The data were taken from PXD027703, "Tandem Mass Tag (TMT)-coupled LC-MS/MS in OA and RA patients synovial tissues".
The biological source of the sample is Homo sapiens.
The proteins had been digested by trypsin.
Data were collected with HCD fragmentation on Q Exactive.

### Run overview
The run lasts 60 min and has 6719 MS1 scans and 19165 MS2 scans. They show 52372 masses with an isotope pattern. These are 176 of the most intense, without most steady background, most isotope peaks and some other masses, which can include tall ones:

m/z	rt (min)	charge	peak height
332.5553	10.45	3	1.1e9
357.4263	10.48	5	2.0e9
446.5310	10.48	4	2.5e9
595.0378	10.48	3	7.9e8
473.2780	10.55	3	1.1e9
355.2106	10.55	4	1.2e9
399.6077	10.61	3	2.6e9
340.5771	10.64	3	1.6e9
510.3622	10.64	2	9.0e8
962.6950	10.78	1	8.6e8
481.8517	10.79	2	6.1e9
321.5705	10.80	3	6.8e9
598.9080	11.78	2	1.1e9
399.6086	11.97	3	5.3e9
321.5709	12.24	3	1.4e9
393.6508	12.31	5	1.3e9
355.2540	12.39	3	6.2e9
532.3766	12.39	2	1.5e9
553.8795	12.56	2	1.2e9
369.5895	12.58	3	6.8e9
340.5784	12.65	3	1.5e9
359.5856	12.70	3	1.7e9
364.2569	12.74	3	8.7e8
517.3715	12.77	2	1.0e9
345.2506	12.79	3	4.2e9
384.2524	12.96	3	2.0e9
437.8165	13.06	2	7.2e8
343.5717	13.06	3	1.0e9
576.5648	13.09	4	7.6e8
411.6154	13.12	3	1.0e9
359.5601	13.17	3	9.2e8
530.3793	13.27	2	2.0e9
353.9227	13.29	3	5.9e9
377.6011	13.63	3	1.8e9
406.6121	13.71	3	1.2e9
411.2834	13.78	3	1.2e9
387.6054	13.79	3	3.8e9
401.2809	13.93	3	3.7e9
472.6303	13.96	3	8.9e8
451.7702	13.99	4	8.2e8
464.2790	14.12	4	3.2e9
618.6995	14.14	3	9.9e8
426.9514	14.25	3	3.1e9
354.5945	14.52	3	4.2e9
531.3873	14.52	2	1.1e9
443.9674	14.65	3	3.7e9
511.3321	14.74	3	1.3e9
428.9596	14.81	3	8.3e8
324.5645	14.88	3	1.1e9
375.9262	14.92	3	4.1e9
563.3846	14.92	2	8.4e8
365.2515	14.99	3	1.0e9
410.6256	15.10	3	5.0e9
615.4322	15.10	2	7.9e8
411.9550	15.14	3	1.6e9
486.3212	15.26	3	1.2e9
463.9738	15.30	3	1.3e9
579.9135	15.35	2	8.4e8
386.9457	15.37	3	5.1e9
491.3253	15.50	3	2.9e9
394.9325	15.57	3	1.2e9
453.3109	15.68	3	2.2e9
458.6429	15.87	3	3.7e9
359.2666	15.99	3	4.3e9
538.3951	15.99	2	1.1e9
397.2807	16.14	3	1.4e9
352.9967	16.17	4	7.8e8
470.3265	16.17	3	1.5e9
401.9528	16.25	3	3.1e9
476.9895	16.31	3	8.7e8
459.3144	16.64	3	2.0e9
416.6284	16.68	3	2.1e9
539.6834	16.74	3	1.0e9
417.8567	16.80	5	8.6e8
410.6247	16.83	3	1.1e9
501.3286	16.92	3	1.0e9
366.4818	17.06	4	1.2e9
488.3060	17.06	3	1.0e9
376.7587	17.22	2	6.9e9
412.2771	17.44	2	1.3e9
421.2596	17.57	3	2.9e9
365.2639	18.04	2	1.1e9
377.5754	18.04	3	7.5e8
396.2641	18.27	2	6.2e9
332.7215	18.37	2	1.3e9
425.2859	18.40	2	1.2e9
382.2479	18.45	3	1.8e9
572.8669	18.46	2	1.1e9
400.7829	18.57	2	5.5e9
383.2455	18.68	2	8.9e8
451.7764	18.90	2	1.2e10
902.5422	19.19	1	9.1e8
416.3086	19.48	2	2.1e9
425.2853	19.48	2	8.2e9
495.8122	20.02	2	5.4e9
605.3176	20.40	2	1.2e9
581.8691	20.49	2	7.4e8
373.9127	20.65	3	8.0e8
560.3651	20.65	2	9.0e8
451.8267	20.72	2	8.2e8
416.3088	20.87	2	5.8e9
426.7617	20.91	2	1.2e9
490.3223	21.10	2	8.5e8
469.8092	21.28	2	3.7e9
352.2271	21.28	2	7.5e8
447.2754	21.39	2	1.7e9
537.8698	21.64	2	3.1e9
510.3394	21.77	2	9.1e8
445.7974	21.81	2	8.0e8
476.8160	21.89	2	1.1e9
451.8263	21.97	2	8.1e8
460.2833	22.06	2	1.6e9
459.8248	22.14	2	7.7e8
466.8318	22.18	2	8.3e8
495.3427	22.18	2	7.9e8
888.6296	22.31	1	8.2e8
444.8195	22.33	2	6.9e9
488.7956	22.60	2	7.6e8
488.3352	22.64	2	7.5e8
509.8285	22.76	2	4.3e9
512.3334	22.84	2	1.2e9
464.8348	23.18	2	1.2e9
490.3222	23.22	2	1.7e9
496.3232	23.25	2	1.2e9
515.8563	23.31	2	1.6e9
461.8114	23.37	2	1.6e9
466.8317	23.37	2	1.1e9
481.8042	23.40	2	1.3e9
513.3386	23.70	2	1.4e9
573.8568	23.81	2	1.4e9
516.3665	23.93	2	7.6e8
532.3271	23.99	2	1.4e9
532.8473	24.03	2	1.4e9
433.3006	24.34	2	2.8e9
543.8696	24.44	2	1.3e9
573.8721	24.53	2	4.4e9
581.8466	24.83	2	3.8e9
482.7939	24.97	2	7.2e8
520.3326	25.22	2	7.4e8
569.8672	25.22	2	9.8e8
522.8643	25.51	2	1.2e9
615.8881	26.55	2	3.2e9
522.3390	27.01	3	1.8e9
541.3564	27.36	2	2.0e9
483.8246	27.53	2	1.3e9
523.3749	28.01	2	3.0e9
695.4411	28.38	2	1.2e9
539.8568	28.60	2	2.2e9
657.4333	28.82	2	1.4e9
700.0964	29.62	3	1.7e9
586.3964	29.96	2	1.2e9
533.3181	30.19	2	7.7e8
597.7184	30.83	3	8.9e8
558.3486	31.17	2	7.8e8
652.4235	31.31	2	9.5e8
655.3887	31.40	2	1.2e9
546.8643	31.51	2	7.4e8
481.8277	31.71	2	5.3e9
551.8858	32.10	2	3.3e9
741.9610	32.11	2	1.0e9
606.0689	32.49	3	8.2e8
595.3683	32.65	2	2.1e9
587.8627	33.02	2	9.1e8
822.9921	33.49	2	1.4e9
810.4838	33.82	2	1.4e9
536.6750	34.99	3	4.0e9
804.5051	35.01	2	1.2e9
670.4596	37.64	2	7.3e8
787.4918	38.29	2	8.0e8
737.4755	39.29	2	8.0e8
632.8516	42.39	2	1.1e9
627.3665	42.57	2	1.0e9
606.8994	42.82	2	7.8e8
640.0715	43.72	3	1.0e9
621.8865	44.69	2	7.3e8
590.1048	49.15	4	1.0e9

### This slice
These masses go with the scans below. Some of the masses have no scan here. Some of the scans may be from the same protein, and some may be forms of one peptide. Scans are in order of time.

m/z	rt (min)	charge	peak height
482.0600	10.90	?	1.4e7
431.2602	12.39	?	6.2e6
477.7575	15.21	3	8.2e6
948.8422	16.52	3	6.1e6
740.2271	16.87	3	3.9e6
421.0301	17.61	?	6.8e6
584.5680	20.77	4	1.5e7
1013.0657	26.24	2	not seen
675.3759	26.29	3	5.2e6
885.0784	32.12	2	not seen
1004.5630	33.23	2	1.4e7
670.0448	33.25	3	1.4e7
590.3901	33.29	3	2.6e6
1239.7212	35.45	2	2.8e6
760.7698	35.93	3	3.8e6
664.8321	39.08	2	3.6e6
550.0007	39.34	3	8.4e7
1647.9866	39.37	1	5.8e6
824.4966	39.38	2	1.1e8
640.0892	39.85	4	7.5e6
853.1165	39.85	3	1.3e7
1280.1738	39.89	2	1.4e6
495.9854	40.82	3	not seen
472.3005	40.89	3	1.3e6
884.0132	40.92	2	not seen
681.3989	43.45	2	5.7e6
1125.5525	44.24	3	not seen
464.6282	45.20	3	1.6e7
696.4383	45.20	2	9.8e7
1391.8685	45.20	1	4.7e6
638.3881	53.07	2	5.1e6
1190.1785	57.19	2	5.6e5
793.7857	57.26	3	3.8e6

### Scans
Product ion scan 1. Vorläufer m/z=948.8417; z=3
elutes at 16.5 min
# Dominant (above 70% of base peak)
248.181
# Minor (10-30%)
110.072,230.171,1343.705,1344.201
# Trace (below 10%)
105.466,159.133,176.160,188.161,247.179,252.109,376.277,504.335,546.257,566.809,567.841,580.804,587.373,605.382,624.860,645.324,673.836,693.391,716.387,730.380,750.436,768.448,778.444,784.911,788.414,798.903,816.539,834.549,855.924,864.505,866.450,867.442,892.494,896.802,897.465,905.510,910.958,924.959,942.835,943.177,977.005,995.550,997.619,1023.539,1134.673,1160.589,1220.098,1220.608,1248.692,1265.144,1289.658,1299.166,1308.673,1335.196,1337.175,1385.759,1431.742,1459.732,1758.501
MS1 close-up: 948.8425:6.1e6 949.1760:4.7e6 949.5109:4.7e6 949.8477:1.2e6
Top hit: unknown

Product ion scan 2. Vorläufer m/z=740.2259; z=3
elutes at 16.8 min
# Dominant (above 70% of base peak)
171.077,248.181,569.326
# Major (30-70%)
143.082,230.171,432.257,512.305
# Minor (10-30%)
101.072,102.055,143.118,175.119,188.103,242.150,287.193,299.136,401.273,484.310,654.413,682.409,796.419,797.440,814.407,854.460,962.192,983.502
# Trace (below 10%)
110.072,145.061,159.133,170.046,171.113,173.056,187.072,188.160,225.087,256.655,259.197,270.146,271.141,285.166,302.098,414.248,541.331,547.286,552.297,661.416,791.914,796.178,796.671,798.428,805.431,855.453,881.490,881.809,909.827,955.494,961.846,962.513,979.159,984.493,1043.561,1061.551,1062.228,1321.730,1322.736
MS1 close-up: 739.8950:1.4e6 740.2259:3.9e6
Top hit: no confident match

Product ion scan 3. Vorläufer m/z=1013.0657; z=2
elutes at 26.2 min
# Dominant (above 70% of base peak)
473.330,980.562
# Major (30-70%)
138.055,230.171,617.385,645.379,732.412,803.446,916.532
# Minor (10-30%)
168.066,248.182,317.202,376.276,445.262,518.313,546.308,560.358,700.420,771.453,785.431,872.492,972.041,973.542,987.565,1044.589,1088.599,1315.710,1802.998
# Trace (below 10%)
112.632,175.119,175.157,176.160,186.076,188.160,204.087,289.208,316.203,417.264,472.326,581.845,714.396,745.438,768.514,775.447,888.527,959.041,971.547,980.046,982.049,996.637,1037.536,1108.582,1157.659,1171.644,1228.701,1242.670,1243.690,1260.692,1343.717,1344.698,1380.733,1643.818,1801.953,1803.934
Top hit: [TMT6plex]-SQTVSAIATTAM[Oxidation]GSPK[TMT6plex] picked at isotope +1
Confidence: 0.99
Fragment matches: 230.171 [whole tag], 289.208 [a1], 317.202 [b1], 376.276 [y1], 417.264 [a2], 445.262 [b2], 473.330 [y2], 518.313 [a3], 546.308 [b3], 560.358 [y3], 617.385 [y4], 645.379 [b4], 700.420 [y5-64], 714.396 [b5-18], 732.412 [b5], 771.453 [y6-64], 775.447 [a6], 785.431 [b6-18], 803.446 [b6], 916.532 [b7], 980.562 [parent-64^2+], 987.565 [b8], 1037.536 [y8], 1044.589 [y9-64], 1088.599 [b9], 1108.582 [y9], 1171.644 [b10-18], 1242.670 [b11-18], 1243.690 [b11-17], 1260.692 [b11]

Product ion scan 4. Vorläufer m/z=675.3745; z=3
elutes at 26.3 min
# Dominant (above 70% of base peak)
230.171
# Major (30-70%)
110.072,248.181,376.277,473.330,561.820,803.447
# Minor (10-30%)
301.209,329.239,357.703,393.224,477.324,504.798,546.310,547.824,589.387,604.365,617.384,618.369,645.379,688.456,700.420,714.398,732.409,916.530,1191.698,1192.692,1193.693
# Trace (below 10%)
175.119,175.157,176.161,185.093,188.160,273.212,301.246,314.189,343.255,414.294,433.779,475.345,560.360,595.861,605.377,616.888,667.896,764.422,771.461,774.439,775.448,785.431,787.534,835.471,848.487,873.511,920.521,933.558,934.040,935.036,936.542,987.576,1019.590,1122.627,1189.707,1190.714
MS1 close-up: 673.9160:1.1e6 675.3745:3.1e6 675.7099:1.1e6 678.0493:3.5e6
Top hit: [TMT6plex]-SQTVSAIATTAM[Oxidation]GSPK[TMT6plex]
Confidence: 0.99
Fragment matches: 230.171 [whole tag], 376.277 [y1], 473.330 [y2], 546.310 [b3], 560.360 [y3], 617.384 [y4], 645.379 [b4], 700.420 [y5-64], 714.398 [b5-18], 732.409 [b5], 764.422 [y5], 771.461 [y6-64], 775.448 [a6], 785.431 [b6-18], 803.447 [b6], 916.530 [b7], 987.576 [b8]

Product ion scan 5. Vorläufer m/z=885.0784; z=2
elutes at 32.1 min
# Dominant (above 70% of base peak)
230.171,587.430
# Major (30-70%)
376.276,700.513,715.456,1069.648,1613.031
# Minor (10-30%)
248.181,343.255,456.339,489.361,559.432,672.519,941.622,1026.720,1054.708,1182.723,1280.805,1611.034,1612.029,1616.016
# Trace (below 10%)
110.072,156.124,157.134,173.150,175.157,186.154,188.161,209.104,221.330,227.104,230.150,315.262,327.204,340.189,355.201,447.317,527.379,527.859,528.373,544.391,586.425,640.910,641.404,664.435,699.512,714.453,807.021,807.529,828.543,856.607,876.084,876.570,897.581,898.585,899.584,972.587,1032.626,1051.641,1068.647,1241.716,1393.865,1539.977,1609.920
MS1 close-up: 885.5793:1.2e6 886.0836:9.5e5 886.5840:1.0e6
Top hit: [TMT6plex]-K[TMT6plex]IPSGLPELK[TMT6plex]
Confidence: 0.99
Fragment matches: 227.104 [PE internal], 230.171 [whole tag], 340.189 [LPE internal], 355.201 [IPSG internal], 376.276 [y1], 489.361 [y2], 527.859 [b6^2+], 559.432 [a1], 587.430 [b1], 640.910 [b8^2+], 672.519 [a2], 700.513 [b2], 715.456 [y4], 828.543 [y5], 876.084 [parent-18^2+], 876.570 [parent-17^2+], 941.622 [b5], 972.587 [y7], 1051.641 [y8-18], 1054.708 [b6], 1069.648 [y8], 1182.723 [y9], 1280.805 [b8], 1393.865 [b9]

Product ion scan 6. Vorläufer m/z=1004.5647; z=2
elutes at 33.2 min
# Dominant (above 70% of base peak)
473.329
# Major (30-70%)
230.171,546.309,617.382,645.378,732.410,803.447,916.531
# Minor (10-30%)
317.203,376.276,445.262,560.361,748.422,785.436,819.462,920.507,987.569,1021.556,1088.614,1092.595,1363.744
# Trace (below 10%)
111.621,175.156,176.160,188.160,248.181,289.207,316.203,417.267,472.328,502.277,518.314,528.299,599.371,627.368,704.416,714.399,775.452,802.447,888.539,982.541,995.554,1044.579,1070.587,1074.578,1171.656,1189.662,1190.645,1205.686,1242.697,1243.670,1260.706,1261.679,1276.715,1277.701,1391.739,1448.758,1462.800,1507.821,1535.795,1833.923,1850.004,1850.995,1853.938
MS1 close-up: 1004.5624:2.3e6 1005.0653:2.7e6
Against scan 4, the neutral mass is about 15.99 Da lighter. Recurring here: that scan's b5, b6, b7, b8, y1, y2, y3 and y4. Shifted by that mass: scan 4's y5 to 748.422.
Top hit: [TMT6plex]-SQTVSAIATTAMGSPK[TMT6plex]
Confidence: 0.99
Fragment matches: 230.171 [whole tag], 289.207 [a1], 317.203 [b1], 376.276 [y1], 417.267 [a2], 445.262 [b2], 473.329 [y2], 502.277 [y8-18^2+], 518.314 [a3], 528.299 [b3-18], 546.309 [b3], 560.361 [y3], 599.371 [y4-18], 617.382 [y4], 627.368 [b4-18], 645.378 [b4], 704.416 [a5], 714.399 [b5-18], 732.410 [b5], 748.422 [y5], 775.452 [a6], 785.436 [b6-18], 803.447 [b6], 819.462 [y6], 888.539 [a7], 916.531 [b7], 920.507 [y7], 987.569 [b8], 995.554 [parent-18^2+], 1021.556 [y8], 1074.578 [y9-18], 1088.614 [b9], 1092.595 [y9], 1171.656 [b10-18], 1189.662 [b10], 1205.686 [y10], 1242.697 [b11-18], 1243.670 [b11-17], 1260.706 [b11], 1276.715 [y11], 1363.744 [y12], 1391.739 [b12], 1448.758 [b13], 1535.795 [b14]

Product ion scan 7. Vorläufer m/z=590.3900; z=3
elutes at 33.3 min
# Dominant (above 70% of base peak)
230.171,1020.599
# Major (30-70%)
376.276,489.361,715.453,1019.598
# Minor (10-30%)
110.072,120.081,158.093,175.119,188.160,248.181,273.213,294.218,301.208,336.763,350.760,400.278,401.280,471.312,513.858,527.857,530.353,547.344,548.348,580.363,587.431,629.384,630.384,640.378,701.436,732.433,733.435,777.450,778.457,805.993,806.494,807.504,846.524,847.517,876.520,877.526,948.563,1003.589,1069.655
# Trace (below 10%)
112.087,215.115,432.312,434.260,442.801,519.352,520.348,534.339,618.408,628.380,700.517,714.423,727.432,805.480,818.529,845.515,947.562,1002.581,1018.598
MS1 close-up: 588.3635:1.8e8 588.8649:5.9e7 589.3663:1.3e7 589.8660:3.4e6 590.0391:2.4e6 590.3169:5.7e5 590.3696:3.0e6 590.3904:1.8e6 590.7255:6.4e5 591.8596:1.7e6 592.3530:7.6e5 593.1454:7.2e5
Same neutral mass as scan 5, at another charge. The peaks in common include that scan's b1, b2, b6^2+, y1, y2, y4 and y8.
Top hit: [TMT6plex]-K[TMT6plex]IPSGLPELK[TMT6plex]
Confidence: 0.99
Fragment matches: 230.171 [whole tag], 294.218 [b1^2+], 350.760 [b2^2+], 376.276 [y1], 442.801 [b4^2+], 471.312 [b5^2+], 489.361 [y2], 519.352 [b6-17^2+], 527.857 [b6^2+], 587.431 [b1], 618.408 [y3], 700.517 [b2], 715.453 [y4], 1069.655 [y8]

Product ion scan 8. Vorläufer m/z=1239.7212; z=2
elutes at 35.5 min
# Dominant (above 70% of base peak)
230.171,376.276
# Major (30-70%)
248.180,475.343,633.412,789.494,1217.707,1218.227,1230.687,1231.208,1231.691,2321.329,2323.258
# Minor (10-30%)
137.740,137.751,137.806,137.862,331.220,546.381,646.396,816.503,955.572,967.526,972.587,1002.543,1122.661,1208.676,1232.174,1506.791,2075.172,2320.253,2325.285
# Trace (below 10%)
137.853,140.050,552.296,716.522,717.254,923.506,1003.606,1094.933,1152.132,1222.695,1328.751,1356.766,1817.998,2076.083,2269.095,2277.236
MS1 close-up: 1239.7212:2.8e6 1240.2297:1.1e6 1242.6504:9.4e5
Top hit: [TMT6plex]-TTLTGLRPGTEYGIGVSAVK[TMT6plex]
Confidence: 0.99
Fragment matches: 230.171 [whole tag], 331.220 [b1], 376.276 [y1], 475.343 [y2], 546.381 [y3], 633.412 [y4], 646.396 [b4], 789.494 [y6], 816.503 [b6], 923.506 [b16^2+], 955.572 [b7-17], 972.587 [b7], 1002.543 [b18^2+], 1122.661 [y9], 1231.208 [parent-17^2+], 1356.766 [b11]

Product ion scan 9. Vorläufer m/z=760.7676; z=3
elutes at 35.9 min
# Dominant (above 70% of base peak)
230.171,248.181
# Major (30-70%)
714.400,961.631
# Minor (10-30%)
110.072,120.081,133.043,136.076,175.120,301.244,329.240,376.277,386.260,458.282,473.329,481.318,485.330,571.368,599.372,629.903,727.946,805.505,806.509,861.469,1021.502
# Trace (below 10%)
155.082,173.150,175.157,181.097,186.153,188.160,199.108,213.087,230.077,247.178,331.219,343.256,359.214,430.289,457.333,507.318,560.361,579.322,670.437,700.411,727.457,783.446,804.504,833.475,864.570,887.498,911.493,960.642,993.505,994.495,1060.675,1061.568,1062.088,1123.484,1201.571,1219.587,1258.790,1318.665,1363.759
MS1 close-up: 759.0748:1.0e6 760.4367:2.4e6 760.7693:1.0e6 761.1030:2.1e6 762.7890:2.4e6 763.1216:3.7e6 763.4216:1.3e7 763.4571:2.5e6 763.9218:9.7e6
Top hit: [TMT6plex]-VGVNDFC[Carbamidomethyl]PTVPK[TMT6plex]MK[TMT6plex] picked at isotope +1
Confidence: 0.99
Fragment matches: 120.081 [Imm-F], 133.043 [Imm-C(cam)], 230.171 [whole tag], 301.244 [a1], 329.240 [b1], 376.277 [y1], 386.260 [b2], 457.333 [a3], 481.318 [y4^2+], 485.330 [b3], 507.318 [y2], 599.372 [b4], 629.903 [y7^2+], 714.400 [b5], 783.446 [y9^2+], 833.475 [a6], 861.469 [b6], 864.570 [y3], 961.631 [y4], 993.505 [a7], 1021.502 [b7], 1219.587 [b9], 1258.790 [y7], 1318.665 [b10]

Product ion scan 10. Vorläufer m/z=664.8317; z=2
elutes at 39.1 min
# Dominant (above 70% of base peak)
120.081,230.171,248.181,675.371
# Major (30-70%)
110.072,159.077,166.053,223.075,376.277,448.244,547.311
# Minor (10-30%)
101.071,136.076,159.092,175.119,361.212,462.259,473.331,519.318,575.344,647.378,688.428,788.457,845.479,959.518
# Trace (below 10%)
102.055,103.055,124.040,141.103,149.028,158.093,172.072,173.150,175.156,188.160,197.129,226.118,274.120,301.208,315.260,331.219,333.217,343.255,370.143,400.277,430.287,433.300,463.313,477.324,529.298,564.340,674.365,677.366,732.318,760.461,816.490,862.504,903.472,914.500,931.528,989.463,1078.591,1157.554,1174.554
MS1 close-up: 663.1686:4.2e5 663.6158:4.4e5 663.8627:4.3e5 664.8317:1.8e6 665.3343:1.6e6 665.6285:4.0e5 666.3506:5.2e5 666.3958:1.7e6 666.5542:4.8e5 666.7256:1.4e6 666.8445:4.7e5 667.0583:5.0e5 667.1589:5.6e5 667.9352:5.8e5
Top hit: [TMT6plex]-MSVQLGNFGM[Oxidation]
Confidence: 0.99
Fragment matches: 101.071 [Imm-Q], 102.055 [y1-64], 120.081 [Imm-F], 159.077 [y2-64], 166.053 [y1], 172.072 [GN internal], 223.075 [y2], 230.171 [whole tag], 333.217 [a1], 361.212 [b1], 370.143 [y3], 448.244 [b2], 519.318 [a3], 529.298 [b3-18], 547.311 [b3], 647.378 [a4], 675.371 [b4], 760.461 [a5], 788.457 [b5], 845.479 [b6], 931.528 [a7], 959.518 [b7]

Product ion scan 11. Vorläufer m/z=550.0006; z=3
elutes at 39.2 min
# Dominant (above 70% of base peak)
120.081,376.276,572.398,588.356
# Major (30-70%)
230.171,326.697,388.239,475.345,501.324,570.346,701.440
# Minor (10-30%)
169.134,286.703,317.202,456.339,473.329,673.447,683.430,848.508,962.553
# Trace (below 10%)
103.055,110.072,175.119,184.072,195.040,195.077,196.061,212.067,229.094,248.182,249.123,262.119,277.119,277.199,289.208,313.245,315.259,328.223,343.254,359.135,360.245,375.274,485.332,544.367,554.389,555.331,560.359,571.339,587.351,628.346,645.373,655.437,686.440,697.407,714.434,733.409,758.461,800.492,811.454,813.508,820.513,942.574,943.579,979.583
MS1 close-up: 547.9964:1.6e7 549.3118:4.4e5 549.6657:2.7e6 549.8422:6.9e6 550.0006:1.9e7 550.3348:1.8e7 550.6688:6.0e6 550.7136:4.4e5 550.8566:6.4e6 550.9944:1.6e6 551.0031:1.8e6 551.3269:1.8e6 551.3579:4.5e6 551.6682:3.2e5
Top hit: [TMT6plex]-SAISLFNNPVK[TMT6plex]
Confidence: 0.99
Fragment matches: 120.081 [Imm-F], 229.094 [NN internal], 230.171 [whole tag], 262.119 [FN internal], 286.703 [y3^2+], 289.208 [a1], 317.202 [b1], 360.245 [a2], 376.276 [y1], 388.239 [b2], 473.329 [a3], 475.345 [y2], 501.324 [b3], 554.389 [y3-18], 560.359 [a4], 570.346 [b4-18], 572.398 [y3], 588.356 [b4], 673.447 [a5], 683.430 [b5-18], 686.440 [y4], 701.440 [b5], 820.513 [a6], 848.508 [b6], 962.553 [b7]

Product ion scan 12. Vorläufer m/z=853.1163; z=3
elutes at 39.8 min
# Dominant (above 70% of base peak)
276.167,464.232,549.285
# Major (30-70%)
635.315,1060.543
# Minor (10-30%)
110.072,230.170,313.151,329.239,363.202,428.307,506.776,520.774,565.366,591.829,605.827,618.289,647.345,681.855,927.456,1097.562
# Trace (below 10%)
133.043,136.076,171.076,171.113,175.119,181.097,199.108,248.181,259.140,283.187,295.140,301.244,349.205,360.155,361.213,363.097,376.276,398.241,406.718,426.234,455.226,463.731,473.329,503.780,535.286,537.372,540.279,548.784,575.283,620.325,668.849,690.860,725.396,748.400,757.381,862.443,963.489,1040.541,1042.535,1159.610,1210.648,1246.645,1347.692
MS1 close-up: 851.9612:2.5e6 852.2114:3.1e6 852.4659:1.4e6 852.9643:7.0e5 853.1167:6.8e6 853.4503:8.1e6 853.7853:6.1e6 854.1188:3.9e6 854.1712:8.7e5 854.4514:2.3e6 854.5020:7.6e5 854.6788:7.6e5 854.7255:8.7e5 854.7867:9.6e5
Top hit: [TMT6plex]-VVHC[Carbamidomethyl]SDLGLTSVPTNIPFDTR
Confidence: 0.99
Fragment matches: 110.072 [Imm-H], 133.043 [Imm-C(cam)], 171.113 [LG internal], 175.119 [y1], 181.097 [PT-18 internal], 199.108 [PT internal], 230.170 [whole tag], 259.140 [y2-17], 276.167 [y2], 283.187 [b3^2+], 295.140 [PTN-18 internal], 301.244 [a1], 313.151 [PTN internal], 329.239 [b1], 360.155 [PFD internal], 363.097 [C[Carbamidomethyl]SD internal], 363.202 [b4^2+], 406.718 [b5^2+], 426.234 [PTNI internal], 428.307 [b2], 455.226 [b6-18^2+], 464.232 [b6^2+], 520.774 [b7^2+], 537.372 [a3], 540.279 [b8-18^2+], 549.285 [b8^2+], 565.366 [b3], 605.827 [b9^2+], 618.289 [y5-17], 635.315 [y5], 647.345 [b10-18^2+], 690.860 [b11-18^2+], 725.396 [b4], 748.400 [y6], 862.443 [y7], 927.456 [b6], 963.489 [y8], 1040.541 [b7], 1042.535 [y9-18], 1060.543 [y9], 1097.562 [b8], 1159.610 [y10], 1210.648 [b9], 1246.645 [y11], 1347.692 [y12]

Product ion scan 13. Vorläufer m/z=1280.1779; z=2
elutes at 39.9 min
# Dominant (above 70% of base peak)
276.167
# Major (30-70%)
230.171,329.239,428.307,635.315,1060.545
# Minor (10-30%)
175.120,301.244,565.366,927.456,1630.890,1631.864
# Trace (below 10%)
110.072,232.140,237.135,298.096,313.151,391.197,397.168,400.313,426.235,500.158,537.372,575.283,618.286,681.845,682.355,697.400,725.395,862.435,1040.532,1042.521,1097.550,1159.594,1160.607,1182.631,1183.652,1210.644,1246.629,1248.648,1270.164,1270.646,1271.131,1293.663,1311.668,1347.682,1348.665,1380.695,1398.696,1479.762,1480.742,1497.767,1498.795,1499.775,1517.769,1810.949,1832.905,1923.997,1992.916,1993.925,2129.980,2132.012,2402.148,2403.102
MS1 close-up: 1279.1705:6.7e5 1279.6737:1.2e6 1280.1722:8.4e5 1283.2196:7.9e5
Top hit: [TMT6plex]-VVHC[Carbamidomethyl]SDLGLTSVPTNIPFDTR picked at isotope +2
Confidence: 0.99
Fragment matches: 110.072 [Imm-H], 175.120 [y1], 230.171 [whole tag], 237.135 [VH internal], 276.167 [y2], 298.096 [HC[Carbamidomethyl] internal], 301.244 [a1], 313.151 [PTN internal], 329.239 [b1], 391.197 [y3], 397.168 [VHC[Carbamidomethyl] internal], 400.313 [a2], 426.235 [PTNI internal], 428.307 [b2], 500.158 [HC[Carbamidomethyl]SD internal], 537.372 [a3], 565.366 [b3], 618.286 [y5-17], 635.315 [y5], 697.400 [a4], 725.395 [b4], 862.435 [y7], 927.456 [b6], 1040.532 [b7], 1042.521 [y9-18], 1060.545 [y9], 1097.550 [b8], 1159.594 [y10], 1210.644 [b9], 1246.629 [y11], 1270.164 [parent-18^2+], 1270.646 [parent-17^2+], 1293.663 [b10-18], 1311.668 [b10], 1347.682 [y12], 1380.695 [b11-18], 1479.762 [b12-18], 1497.767 [b12], 1499.775 [y14-18], 1517.769 [y14], 1630.890 [y15], 1832.905 [y17]

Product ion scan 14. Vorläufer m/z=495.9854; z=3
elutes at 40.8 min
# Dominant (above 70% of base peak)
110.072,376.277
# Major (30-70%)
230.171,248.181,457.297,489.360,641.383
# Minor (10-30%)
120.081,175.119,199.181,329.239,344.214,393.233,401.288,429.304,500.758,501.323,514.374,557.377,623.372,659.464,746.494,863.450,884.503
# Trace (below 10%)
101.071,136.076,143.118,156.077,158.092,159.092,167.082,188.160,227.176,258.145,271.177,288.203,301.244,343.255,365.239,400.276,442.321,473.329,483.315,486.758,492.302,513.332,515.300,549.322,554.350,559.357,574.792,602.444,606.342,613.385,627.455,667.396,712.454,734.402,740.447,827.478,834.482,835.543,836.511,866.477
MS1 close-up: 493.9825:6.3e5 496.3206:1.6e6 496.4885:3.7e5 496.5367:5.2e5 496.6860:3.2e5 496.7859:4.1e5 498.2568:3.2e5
Top hit: [TMT6plex]-NLPSVSGLLK[TMT6plex]
Confidence: 0.99
Fragment matches: 230.171 [whole tag], 258.145 [SGL internal], 344.214 [b1], 365.239 [y5-17^2+], 376.277 [y1], 429.304 [a2], 457.297 [b2], 489.360 [y2], 554.350 [b3], 602.444 [y3], 613.385 [a4], 623.372 [b4-18], 641.383 [b4], 659.464 [y4], 712.454 [a5], 740.447 [b5], 746.494 [y5], 827.478 [b6], 884.503 [b7]

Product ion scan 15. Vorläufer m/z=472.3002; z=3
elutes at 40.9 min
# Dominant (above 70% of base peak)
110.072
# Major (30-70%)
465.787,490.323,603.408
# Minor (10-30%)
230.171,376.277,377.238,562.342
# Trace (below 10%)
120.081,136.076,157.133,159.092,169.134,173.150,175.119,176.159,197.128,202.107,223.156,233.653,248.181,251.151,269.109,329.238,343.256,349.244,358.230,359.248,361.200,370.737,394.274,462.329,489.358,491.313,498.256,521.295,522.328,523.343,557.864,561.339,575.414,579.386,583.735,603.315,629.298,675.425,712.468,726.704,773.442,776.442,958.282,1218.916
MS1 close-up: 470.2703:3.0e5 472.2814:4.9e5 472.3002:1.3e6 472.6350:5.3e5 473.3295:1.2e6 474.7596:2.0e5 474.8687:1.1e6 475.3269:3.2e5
Top hit: [TMT6plex]-FLLHLADK[TMT6plex]
Confidence: 0.85
Next best: something else (0.15)
Fragment matches: 110.072 [Imm-H], 120.081 [Imm-F], 223.156 [LH-28 internal], 230.171 [whole tag], 251.151 [LH internal], 349.244 [a1], 359.248 [y1-17], 370.737 [b4^2+], 376.277 [y1], 377.238 [b1], 462.329 [a2], 490.323 [b2], 562.342 [y3], 575.414 [a3], 603.408 [b3], 675.425 [y4]

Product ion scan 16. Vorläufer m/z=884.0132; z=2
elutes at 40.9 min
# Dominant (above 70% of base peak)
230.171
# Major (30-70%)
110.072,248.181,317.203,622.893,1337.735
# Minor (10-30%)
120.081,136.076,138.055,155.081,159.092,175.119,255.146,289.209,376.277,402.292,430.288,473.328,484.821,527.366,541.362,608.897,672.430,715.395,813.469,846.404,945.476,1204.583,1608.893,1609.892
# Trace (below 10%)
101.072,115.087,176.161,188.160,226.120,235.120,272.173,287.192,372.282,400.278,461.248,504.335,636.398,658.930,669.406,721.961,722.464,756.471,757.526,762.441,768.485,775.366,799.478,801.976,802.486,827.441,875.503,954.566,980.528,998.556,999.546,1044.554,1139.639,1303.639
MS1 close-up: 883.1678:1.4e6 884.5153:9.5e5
Top hit: [TMT6plex]-SLPTGQWVGVQLPR
Confidence: 0.99
Fragment matches: 101.072 [Imm-Q], 159.092 [Imm-W], 175.119 [y1], 230.171 [whole tag], 255.146 [y2-17], 272.173 [y2], 289.209 [a1], 317.203 [b1], 402.292 [a2], 430.288 [b2], 669.406 [y6], 813.469 [b6], 875.503 [parent-17^2+], 999.546 [b7], 1139.639 [y10], 1337.735 [y12]

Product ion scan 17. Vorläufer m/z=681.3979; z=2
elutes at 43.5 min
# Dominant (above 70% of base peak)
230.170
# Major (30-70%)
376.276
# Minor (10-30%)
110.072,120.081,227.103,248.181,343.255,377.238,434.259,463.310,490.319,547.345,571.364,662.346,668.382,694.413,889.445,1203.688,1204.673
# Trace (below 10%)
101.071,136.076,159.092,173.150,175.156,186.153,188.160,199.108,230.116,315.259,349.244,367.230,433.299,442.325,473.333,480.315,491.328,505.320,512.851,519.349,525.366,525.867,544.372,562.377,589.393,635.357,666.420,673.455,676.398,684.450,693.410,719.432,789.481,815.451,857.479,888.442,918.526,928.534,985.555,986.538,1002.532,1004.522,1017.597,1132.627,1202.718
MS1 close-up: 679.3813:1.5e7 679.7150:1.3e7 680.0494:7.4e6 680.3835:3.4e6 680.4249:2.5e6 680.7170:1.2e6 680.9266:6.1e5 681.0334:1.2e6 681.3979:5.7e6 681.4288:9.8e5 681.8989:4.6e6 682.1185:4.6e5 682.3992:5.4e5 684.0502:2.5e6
Top hit: [TMT6plex]-FGLFYEK[TMT6plex]
Confidence: 0.99
Fragment matches: 120.081 [Imm-F], 136.076 [Imm-Y], 230.170 [whole tag], 349.244 [a1], 376.276 [y1], 377.238 [b1], 434.259 [b2], 505.320 [y2], 519.349 [a3], 547.345 [b3], 666.420 [a4], 668.382 [y3], 676.398 [b4-18], 694.413 [b4], 815.451 [y4], 857.479 [b5], 928.534 [y5], 985.555 [y6]

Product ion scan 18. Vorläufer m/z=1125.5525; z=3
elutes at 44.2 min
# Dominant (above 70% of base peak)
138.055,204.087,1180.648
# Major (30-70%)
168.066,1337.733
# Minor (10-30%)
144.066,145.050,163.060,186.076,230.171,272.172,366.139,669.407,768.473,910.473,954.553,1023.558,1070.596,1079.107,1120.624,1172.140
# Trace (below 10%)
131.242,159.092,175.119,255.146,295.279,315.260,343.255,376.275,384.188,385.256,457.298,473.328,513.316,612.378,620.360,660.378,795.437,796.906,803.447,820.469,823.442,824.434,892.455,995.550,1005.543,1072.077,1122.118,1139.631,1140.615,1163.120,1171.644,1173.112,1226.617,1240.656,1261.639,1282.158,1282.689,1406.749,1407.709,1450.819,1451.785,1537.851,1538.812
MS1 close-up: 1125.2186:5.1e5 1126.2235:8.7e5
Top hit: [TMT6plex]-LN[Glycan:HexNAc2Hex5]YSLPTGQWVGVQLPR picked at isotope +1
Confidence: 0.90
Fragment matches: 138.055 [ox HexNAc fragment], 144.066 [ox HexNAc fragment], 159.092 [Imm-W], 168.066 [ox HexNAc-2H2O], 175.119 [y1], 186.076 [ox HexNAc-H2O], 204.087 [ox HexNAc], 230.171 [whole tag], 255.146 [y2-17], 272.172 [y2], 315.260 [a1], 343.255 [b1], 366.139 [ox HexHexNAc], 384.188 [PTGQ internal], 385.256 [y3], 457.298 [b2], 513.316 [y4], 612.378 [y5], 620.360 [b3], 669.407 [y6], 768.473 [y7], 803.447 [b5-17], 820.469 [b5], 954.553 [y8], 1079.107 [Y0^2+], 1139.631 [y10], 1180.648 [Y1^2+], 1337.733 [y12], 1450.819 [y13], 1537.851 [y14]

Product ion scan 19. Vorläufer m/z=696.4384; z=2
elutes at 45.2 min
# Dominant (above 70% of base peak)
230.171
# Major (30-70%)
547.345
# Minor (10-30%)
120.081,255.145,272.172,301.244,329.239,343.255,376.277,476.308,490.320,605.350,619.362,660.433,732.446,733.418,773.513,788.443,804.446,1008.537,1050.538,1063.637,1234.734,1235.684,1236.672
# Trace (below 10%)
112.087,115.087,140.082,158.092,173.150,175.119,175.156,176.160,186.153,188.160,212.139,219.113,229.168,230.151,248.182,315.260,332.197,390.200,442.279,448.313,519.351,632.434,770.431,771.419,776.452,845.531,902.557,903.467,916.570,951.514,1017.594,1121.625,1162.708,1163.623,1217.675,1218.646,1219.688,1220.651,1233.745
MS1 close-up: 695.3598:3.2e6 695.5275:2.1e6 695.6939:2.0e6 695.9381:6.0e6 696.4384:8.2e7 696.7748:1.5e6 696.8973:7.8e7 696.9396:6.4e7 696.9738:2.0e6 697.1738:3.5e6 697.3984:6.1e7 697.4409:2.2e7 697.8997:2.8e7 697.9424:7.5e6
Top hit: [TMT6plex]-VFAILENK[TMT6plex]
Confidence: 0.99
Fragment matches: 120.081 [Imm-F], 230.171 [whole tag], 301.244 [a1], 329.239 [b1], 332.197 [FAI internal], 376.277 [y1], 448.313 [a2], 476.308 [b2], 490.320 [y2], 519.351 [a3], 547.345 [b3], 619.362 [y3], 632.434 [a4], 660.433 [b4], 732.446 [y4], 773.513 [b5], 845.531 [y5], 902.557 [b6], 916.570 [y6], 1063.637 [y7]
Likely also present: [TMT6plex]-LFDQAFGLPR (2+, m/z 696.90): 175.119 [y1], 272.172 [y2], 442.279 [y4], 605.350 [b3], 788.443 [y7], 804.446 [b5], 903.467 [y8], 951.514 [b6], 1008.537 [b7], 1050.538 [y9], 1121.625 [b8]

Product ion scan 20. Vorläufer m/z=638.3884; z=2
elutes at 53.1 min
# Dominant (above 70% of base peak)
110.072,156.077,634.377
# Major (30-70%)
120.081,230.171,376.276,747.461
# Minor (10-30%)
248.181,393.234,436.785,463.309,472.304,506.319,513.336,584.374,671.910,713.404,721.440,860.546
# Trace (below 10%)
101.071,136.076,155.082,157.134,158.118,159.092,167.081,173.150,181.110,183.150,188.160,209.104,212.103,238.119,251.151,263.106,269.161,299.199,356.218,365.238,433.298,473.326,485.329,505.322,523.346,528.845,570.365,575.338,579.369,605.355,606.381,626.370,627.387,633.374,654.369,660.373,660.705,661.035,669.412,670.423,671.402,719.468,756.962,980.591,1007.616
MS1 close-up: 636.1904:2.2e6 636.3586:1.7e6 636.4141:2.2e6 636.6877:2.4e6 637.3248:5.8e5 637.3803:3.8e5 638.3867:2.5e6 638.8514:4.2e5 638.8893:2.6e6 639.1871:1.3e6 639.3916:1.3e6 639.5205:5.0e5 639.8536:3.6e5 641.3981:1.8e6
Top hit: [TMT6plex]-YLQIIFLH
Confidence: 0.99
Fragment matches: 101.071 [Imm-Q], 110.072 [Imm-H], 120.081 [Imm-F], 136.076 [Imm-Y], 156.077 [y1], 230.171 [whole tag], 251.151 [y2-18], 269.161 [y2], 365.238 [a1], 393.234 [b1], 506.319 [b2], 606.381 [a3], 634.377 [b3], 719.468 [a4], 747.461 [b4], 860.546 [b5], 1007.616 [b6]

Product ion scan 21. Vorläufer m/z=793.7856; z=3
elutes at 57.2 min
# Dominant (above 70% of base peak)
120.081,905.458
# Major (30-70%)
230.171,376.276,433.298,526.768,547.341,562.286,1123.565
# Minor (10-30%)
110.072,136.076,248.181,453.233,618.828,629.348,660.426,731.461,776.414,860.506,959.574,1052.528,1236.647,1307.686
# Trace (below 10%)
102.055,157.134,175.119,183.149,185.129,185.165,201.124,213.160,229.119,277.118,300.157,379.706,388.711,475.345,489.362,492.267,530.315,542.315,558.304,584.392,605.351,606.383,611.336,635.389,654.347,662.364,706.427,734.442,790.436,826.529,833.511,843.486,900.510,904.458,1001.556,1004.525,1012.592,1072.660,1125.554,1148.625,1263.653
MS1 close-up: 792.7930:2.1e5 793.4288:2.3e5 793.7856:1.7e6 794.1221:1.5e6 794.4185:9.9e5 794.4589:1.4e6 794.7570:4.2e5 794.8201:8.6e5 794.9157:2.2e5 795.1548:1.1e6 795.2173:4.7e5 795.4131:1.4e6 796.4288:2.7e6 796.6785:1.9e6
Top hit: [TMT6plex]-GPGTSFEFALAIVEALNGK[TMT6plex]
Confidence: 0.99
Fragment matches: 102.055 [Imm-E], 120.081 [Imm-F], 157.134 [AL-28 internal], 185.129 [AL internal], 185.165 [IV-28 internal], 201.124 [VE-28 internal], 213.160 [IV internal], 229.119 [VE internal], 230.171 [whole tag], 277.118 [FE internal], 300.157 [VEA internal], 376.276 [y1], 433.298 [y2], 530.315 [y3-17], 542.315 [b4], 547.341 [y3], 611.336 [b5-18], 629.348 [b5], 660.426 [y4], 731.461 [y5], 776.414 [b6], 843.486 [y6-17], 860.506 [y6], 905.458 [b7], 959.574 [y7], 1052.528 [b8], 1072.660 [y8], 1123.565 [b9], 1236.647 [b10], 1307.686 [b11]

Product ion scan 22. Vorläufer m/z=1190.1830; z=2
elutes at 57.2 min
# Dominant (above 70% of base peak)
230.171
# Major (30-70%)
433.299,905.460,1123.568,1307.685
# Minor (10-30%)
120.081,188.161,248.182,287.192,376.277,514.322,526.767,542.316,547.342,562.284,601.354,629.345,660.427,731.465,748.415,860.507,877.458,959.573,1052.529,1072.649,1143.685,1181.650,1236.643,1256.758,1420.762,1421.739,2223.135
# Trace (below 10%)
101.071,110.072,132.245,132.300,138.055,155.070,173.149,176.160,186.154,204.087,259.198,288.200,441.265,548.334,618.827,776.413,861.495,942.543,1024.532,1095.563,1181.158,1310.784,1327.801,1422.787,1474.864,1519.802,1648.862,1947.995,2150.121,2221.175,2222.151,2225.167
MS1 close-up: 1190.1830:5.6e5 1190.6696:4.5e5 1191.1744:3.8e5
Same neutral mass as scan 21, in a different charge state and at about the same time. Shared peaks include scan 21's y1, y2, y3, y4, y5, y6, y7 and y8.
Top hit: [TMT6plex]-GPGTSFEFALAIVEALNGK[TMT6plex]
Confidence: 0.90
Fragment matches: 120.081 [Imm-F], 230.171 [whole tag], 259.198 [a1], 287.192 [b1], 376.277 [y1], 433.299 [y2], 441.265 [b3], 514.322 [a4], 542.316 [b4], 547.342 [y3], 601.354 [a5], 629.345 [b5], 660.427 [y4], 731.465 [y5], 748.415 [a6], 776.413 [b6], 860.507 [y6], 877.458 [a7], 905.460 [b7], 942.543 [y7-17], 959.573 [y7], 1024.532 [a8], 1052.529 [b8], 1072.649 [y8], 1095.563 [a9], 1123.568 [b9], 1143.685 [y9], 1181.158 [parent-18^2+], 1181.650 [parent-17^2+], 1236.643 [b10], 1256.758 [y10], 1307.685 [b11], 1310.784 [y11-17], 1327.801 [y11], 1420.762 [b12], 1474.864 [y12], 1648.862 [b14]

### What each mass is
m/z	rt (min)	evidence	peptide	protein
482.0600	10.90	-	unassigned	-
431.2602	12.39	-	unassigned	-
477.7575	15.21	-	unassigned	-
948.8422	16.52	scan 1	unassigned	-
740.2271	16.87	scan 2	unassigned	-
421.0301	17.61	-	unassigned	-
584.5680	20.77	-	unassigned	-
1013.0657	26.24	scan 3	[TMT6plex]-SQTVSAIATTAM[Oxidation]GSPK[TMT6plex] picked at isotope +1	TNC
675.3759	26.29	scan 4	[TMT6plex]-SQTVSAIATTAM[Oxidation]GSPK[TMT6plex]	TNC
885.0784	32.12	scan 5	[TMT6plex]-K[TMT6plex]IPSGLPELK[TMT6plex]	ASPN
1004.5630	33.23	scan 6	[TMT6plex]-SQTVSAIATTAMGSPK[TMT6plex]	TNC
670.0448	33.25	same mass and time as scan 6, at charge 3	[TMT6plex]-SQTVSAIATTAMGSPK[TMT6plex]	TNC
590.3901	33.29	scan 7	[TMT6plex]-K[TMT6plex]IPSGLPELK[TMT6plex]	ASPN
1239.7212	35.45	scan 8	[TMT6plex]-TTLTGLRPGTEYGIGVSAVK[TMT6plex]	TNC
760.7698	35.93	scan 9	[TMT6plex]-VGVNDFC[Carbamidomethyl]PTVPK[TMT6plex]MK[TMT6plex] picked at isotope +1	ASPN
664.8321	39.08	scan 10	[TMT6plex]-MSVQLGNFGM[Oxidation]	ASPN
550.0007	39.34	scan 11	[TMT6plex]-SAISLFNNPVK[TMT6plex]	ASPN
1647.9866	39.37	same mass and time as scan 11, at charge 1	[TMT6plex]-SAISLFNNPVK[TMT6plex]	ASPN
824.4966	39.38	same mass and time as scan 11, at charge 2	[TMT6plex]-SAISLFNNPVK[TMT6plex]	ASPN
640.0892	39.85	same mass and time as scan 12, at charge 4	[TMT6plex]-VVHC[Carbamidomethyl]SDLGLTSVPTNIPFDTR	ASPN
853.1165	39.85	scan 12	[TMT6plex]-VVHC[Carbamidomethyl]SDLGLTSVPTNIPFDTR	ASPN
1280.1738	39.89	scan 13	[TMT6plex]-VVHC[Carbamidomethyl]SDLGLTSVPTNIPFDTR picked at isotope +2	ASPN
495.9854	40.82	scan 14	[TMT6plex]-NLPSVSGLLK[TMT6plex]	MAOA
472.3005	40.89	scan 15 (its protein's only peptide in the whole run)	[TMT6plex]-FLLHLADK[TMT6plex]	N4BP1 (rests on one peptide)
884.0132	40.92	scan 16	[TMT6plex]-SLPTGQWVGVQLPR	TNC
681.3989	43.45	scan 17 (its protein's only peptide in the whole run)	[TMT6plex]-FGLFYEK[TMT6plex]	SCARB2 (rests on one peptide)
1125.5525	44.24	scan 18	[TMT6plex]-LN[Glycan:HexNAc2Hex5]YSLPTGQWVGVQLPR picked at isotope +1	TNC
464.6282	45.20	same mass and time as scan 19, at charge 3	[TMT6plex]-VFAILENK[TMT6plex]	TNC
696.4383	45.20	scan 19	[TMT6plex]-VFAILENK[TMT6plex]	TNC
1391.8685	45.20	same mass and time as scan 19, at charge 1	[TMT6plex]-VFAILENK[TMT6plex]	TNC
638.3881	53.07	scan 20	[TMT6plex]-YLQIIFLH	ASPN
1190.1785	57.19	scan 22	[TMT6plex]-GPGTSFEFALAIVEALNGK[TMT6plex]	PARK7
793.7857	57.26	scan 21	[TMT6plex]-GPGTSFEFALAIVEALNGK[TMT6plex]	PARK7

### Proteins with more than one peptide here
- Scans 3, 4, 6, 8, 16, 18 and 19: 5 peptides of Tenascin (TNC, P24821). These scans cover residues 692-699, 950-969, 1017-1033 and 1699-1714 of its 2201 residues.
- Scans 5, 7, 9, 10, 11, 12, 13 and 20: 6 peptides of Asporin (ASPN, Q9BXN1). These scans cover residues 85-105, 303-320, 327-340, 345-355 and 371-380 of its 380 residues.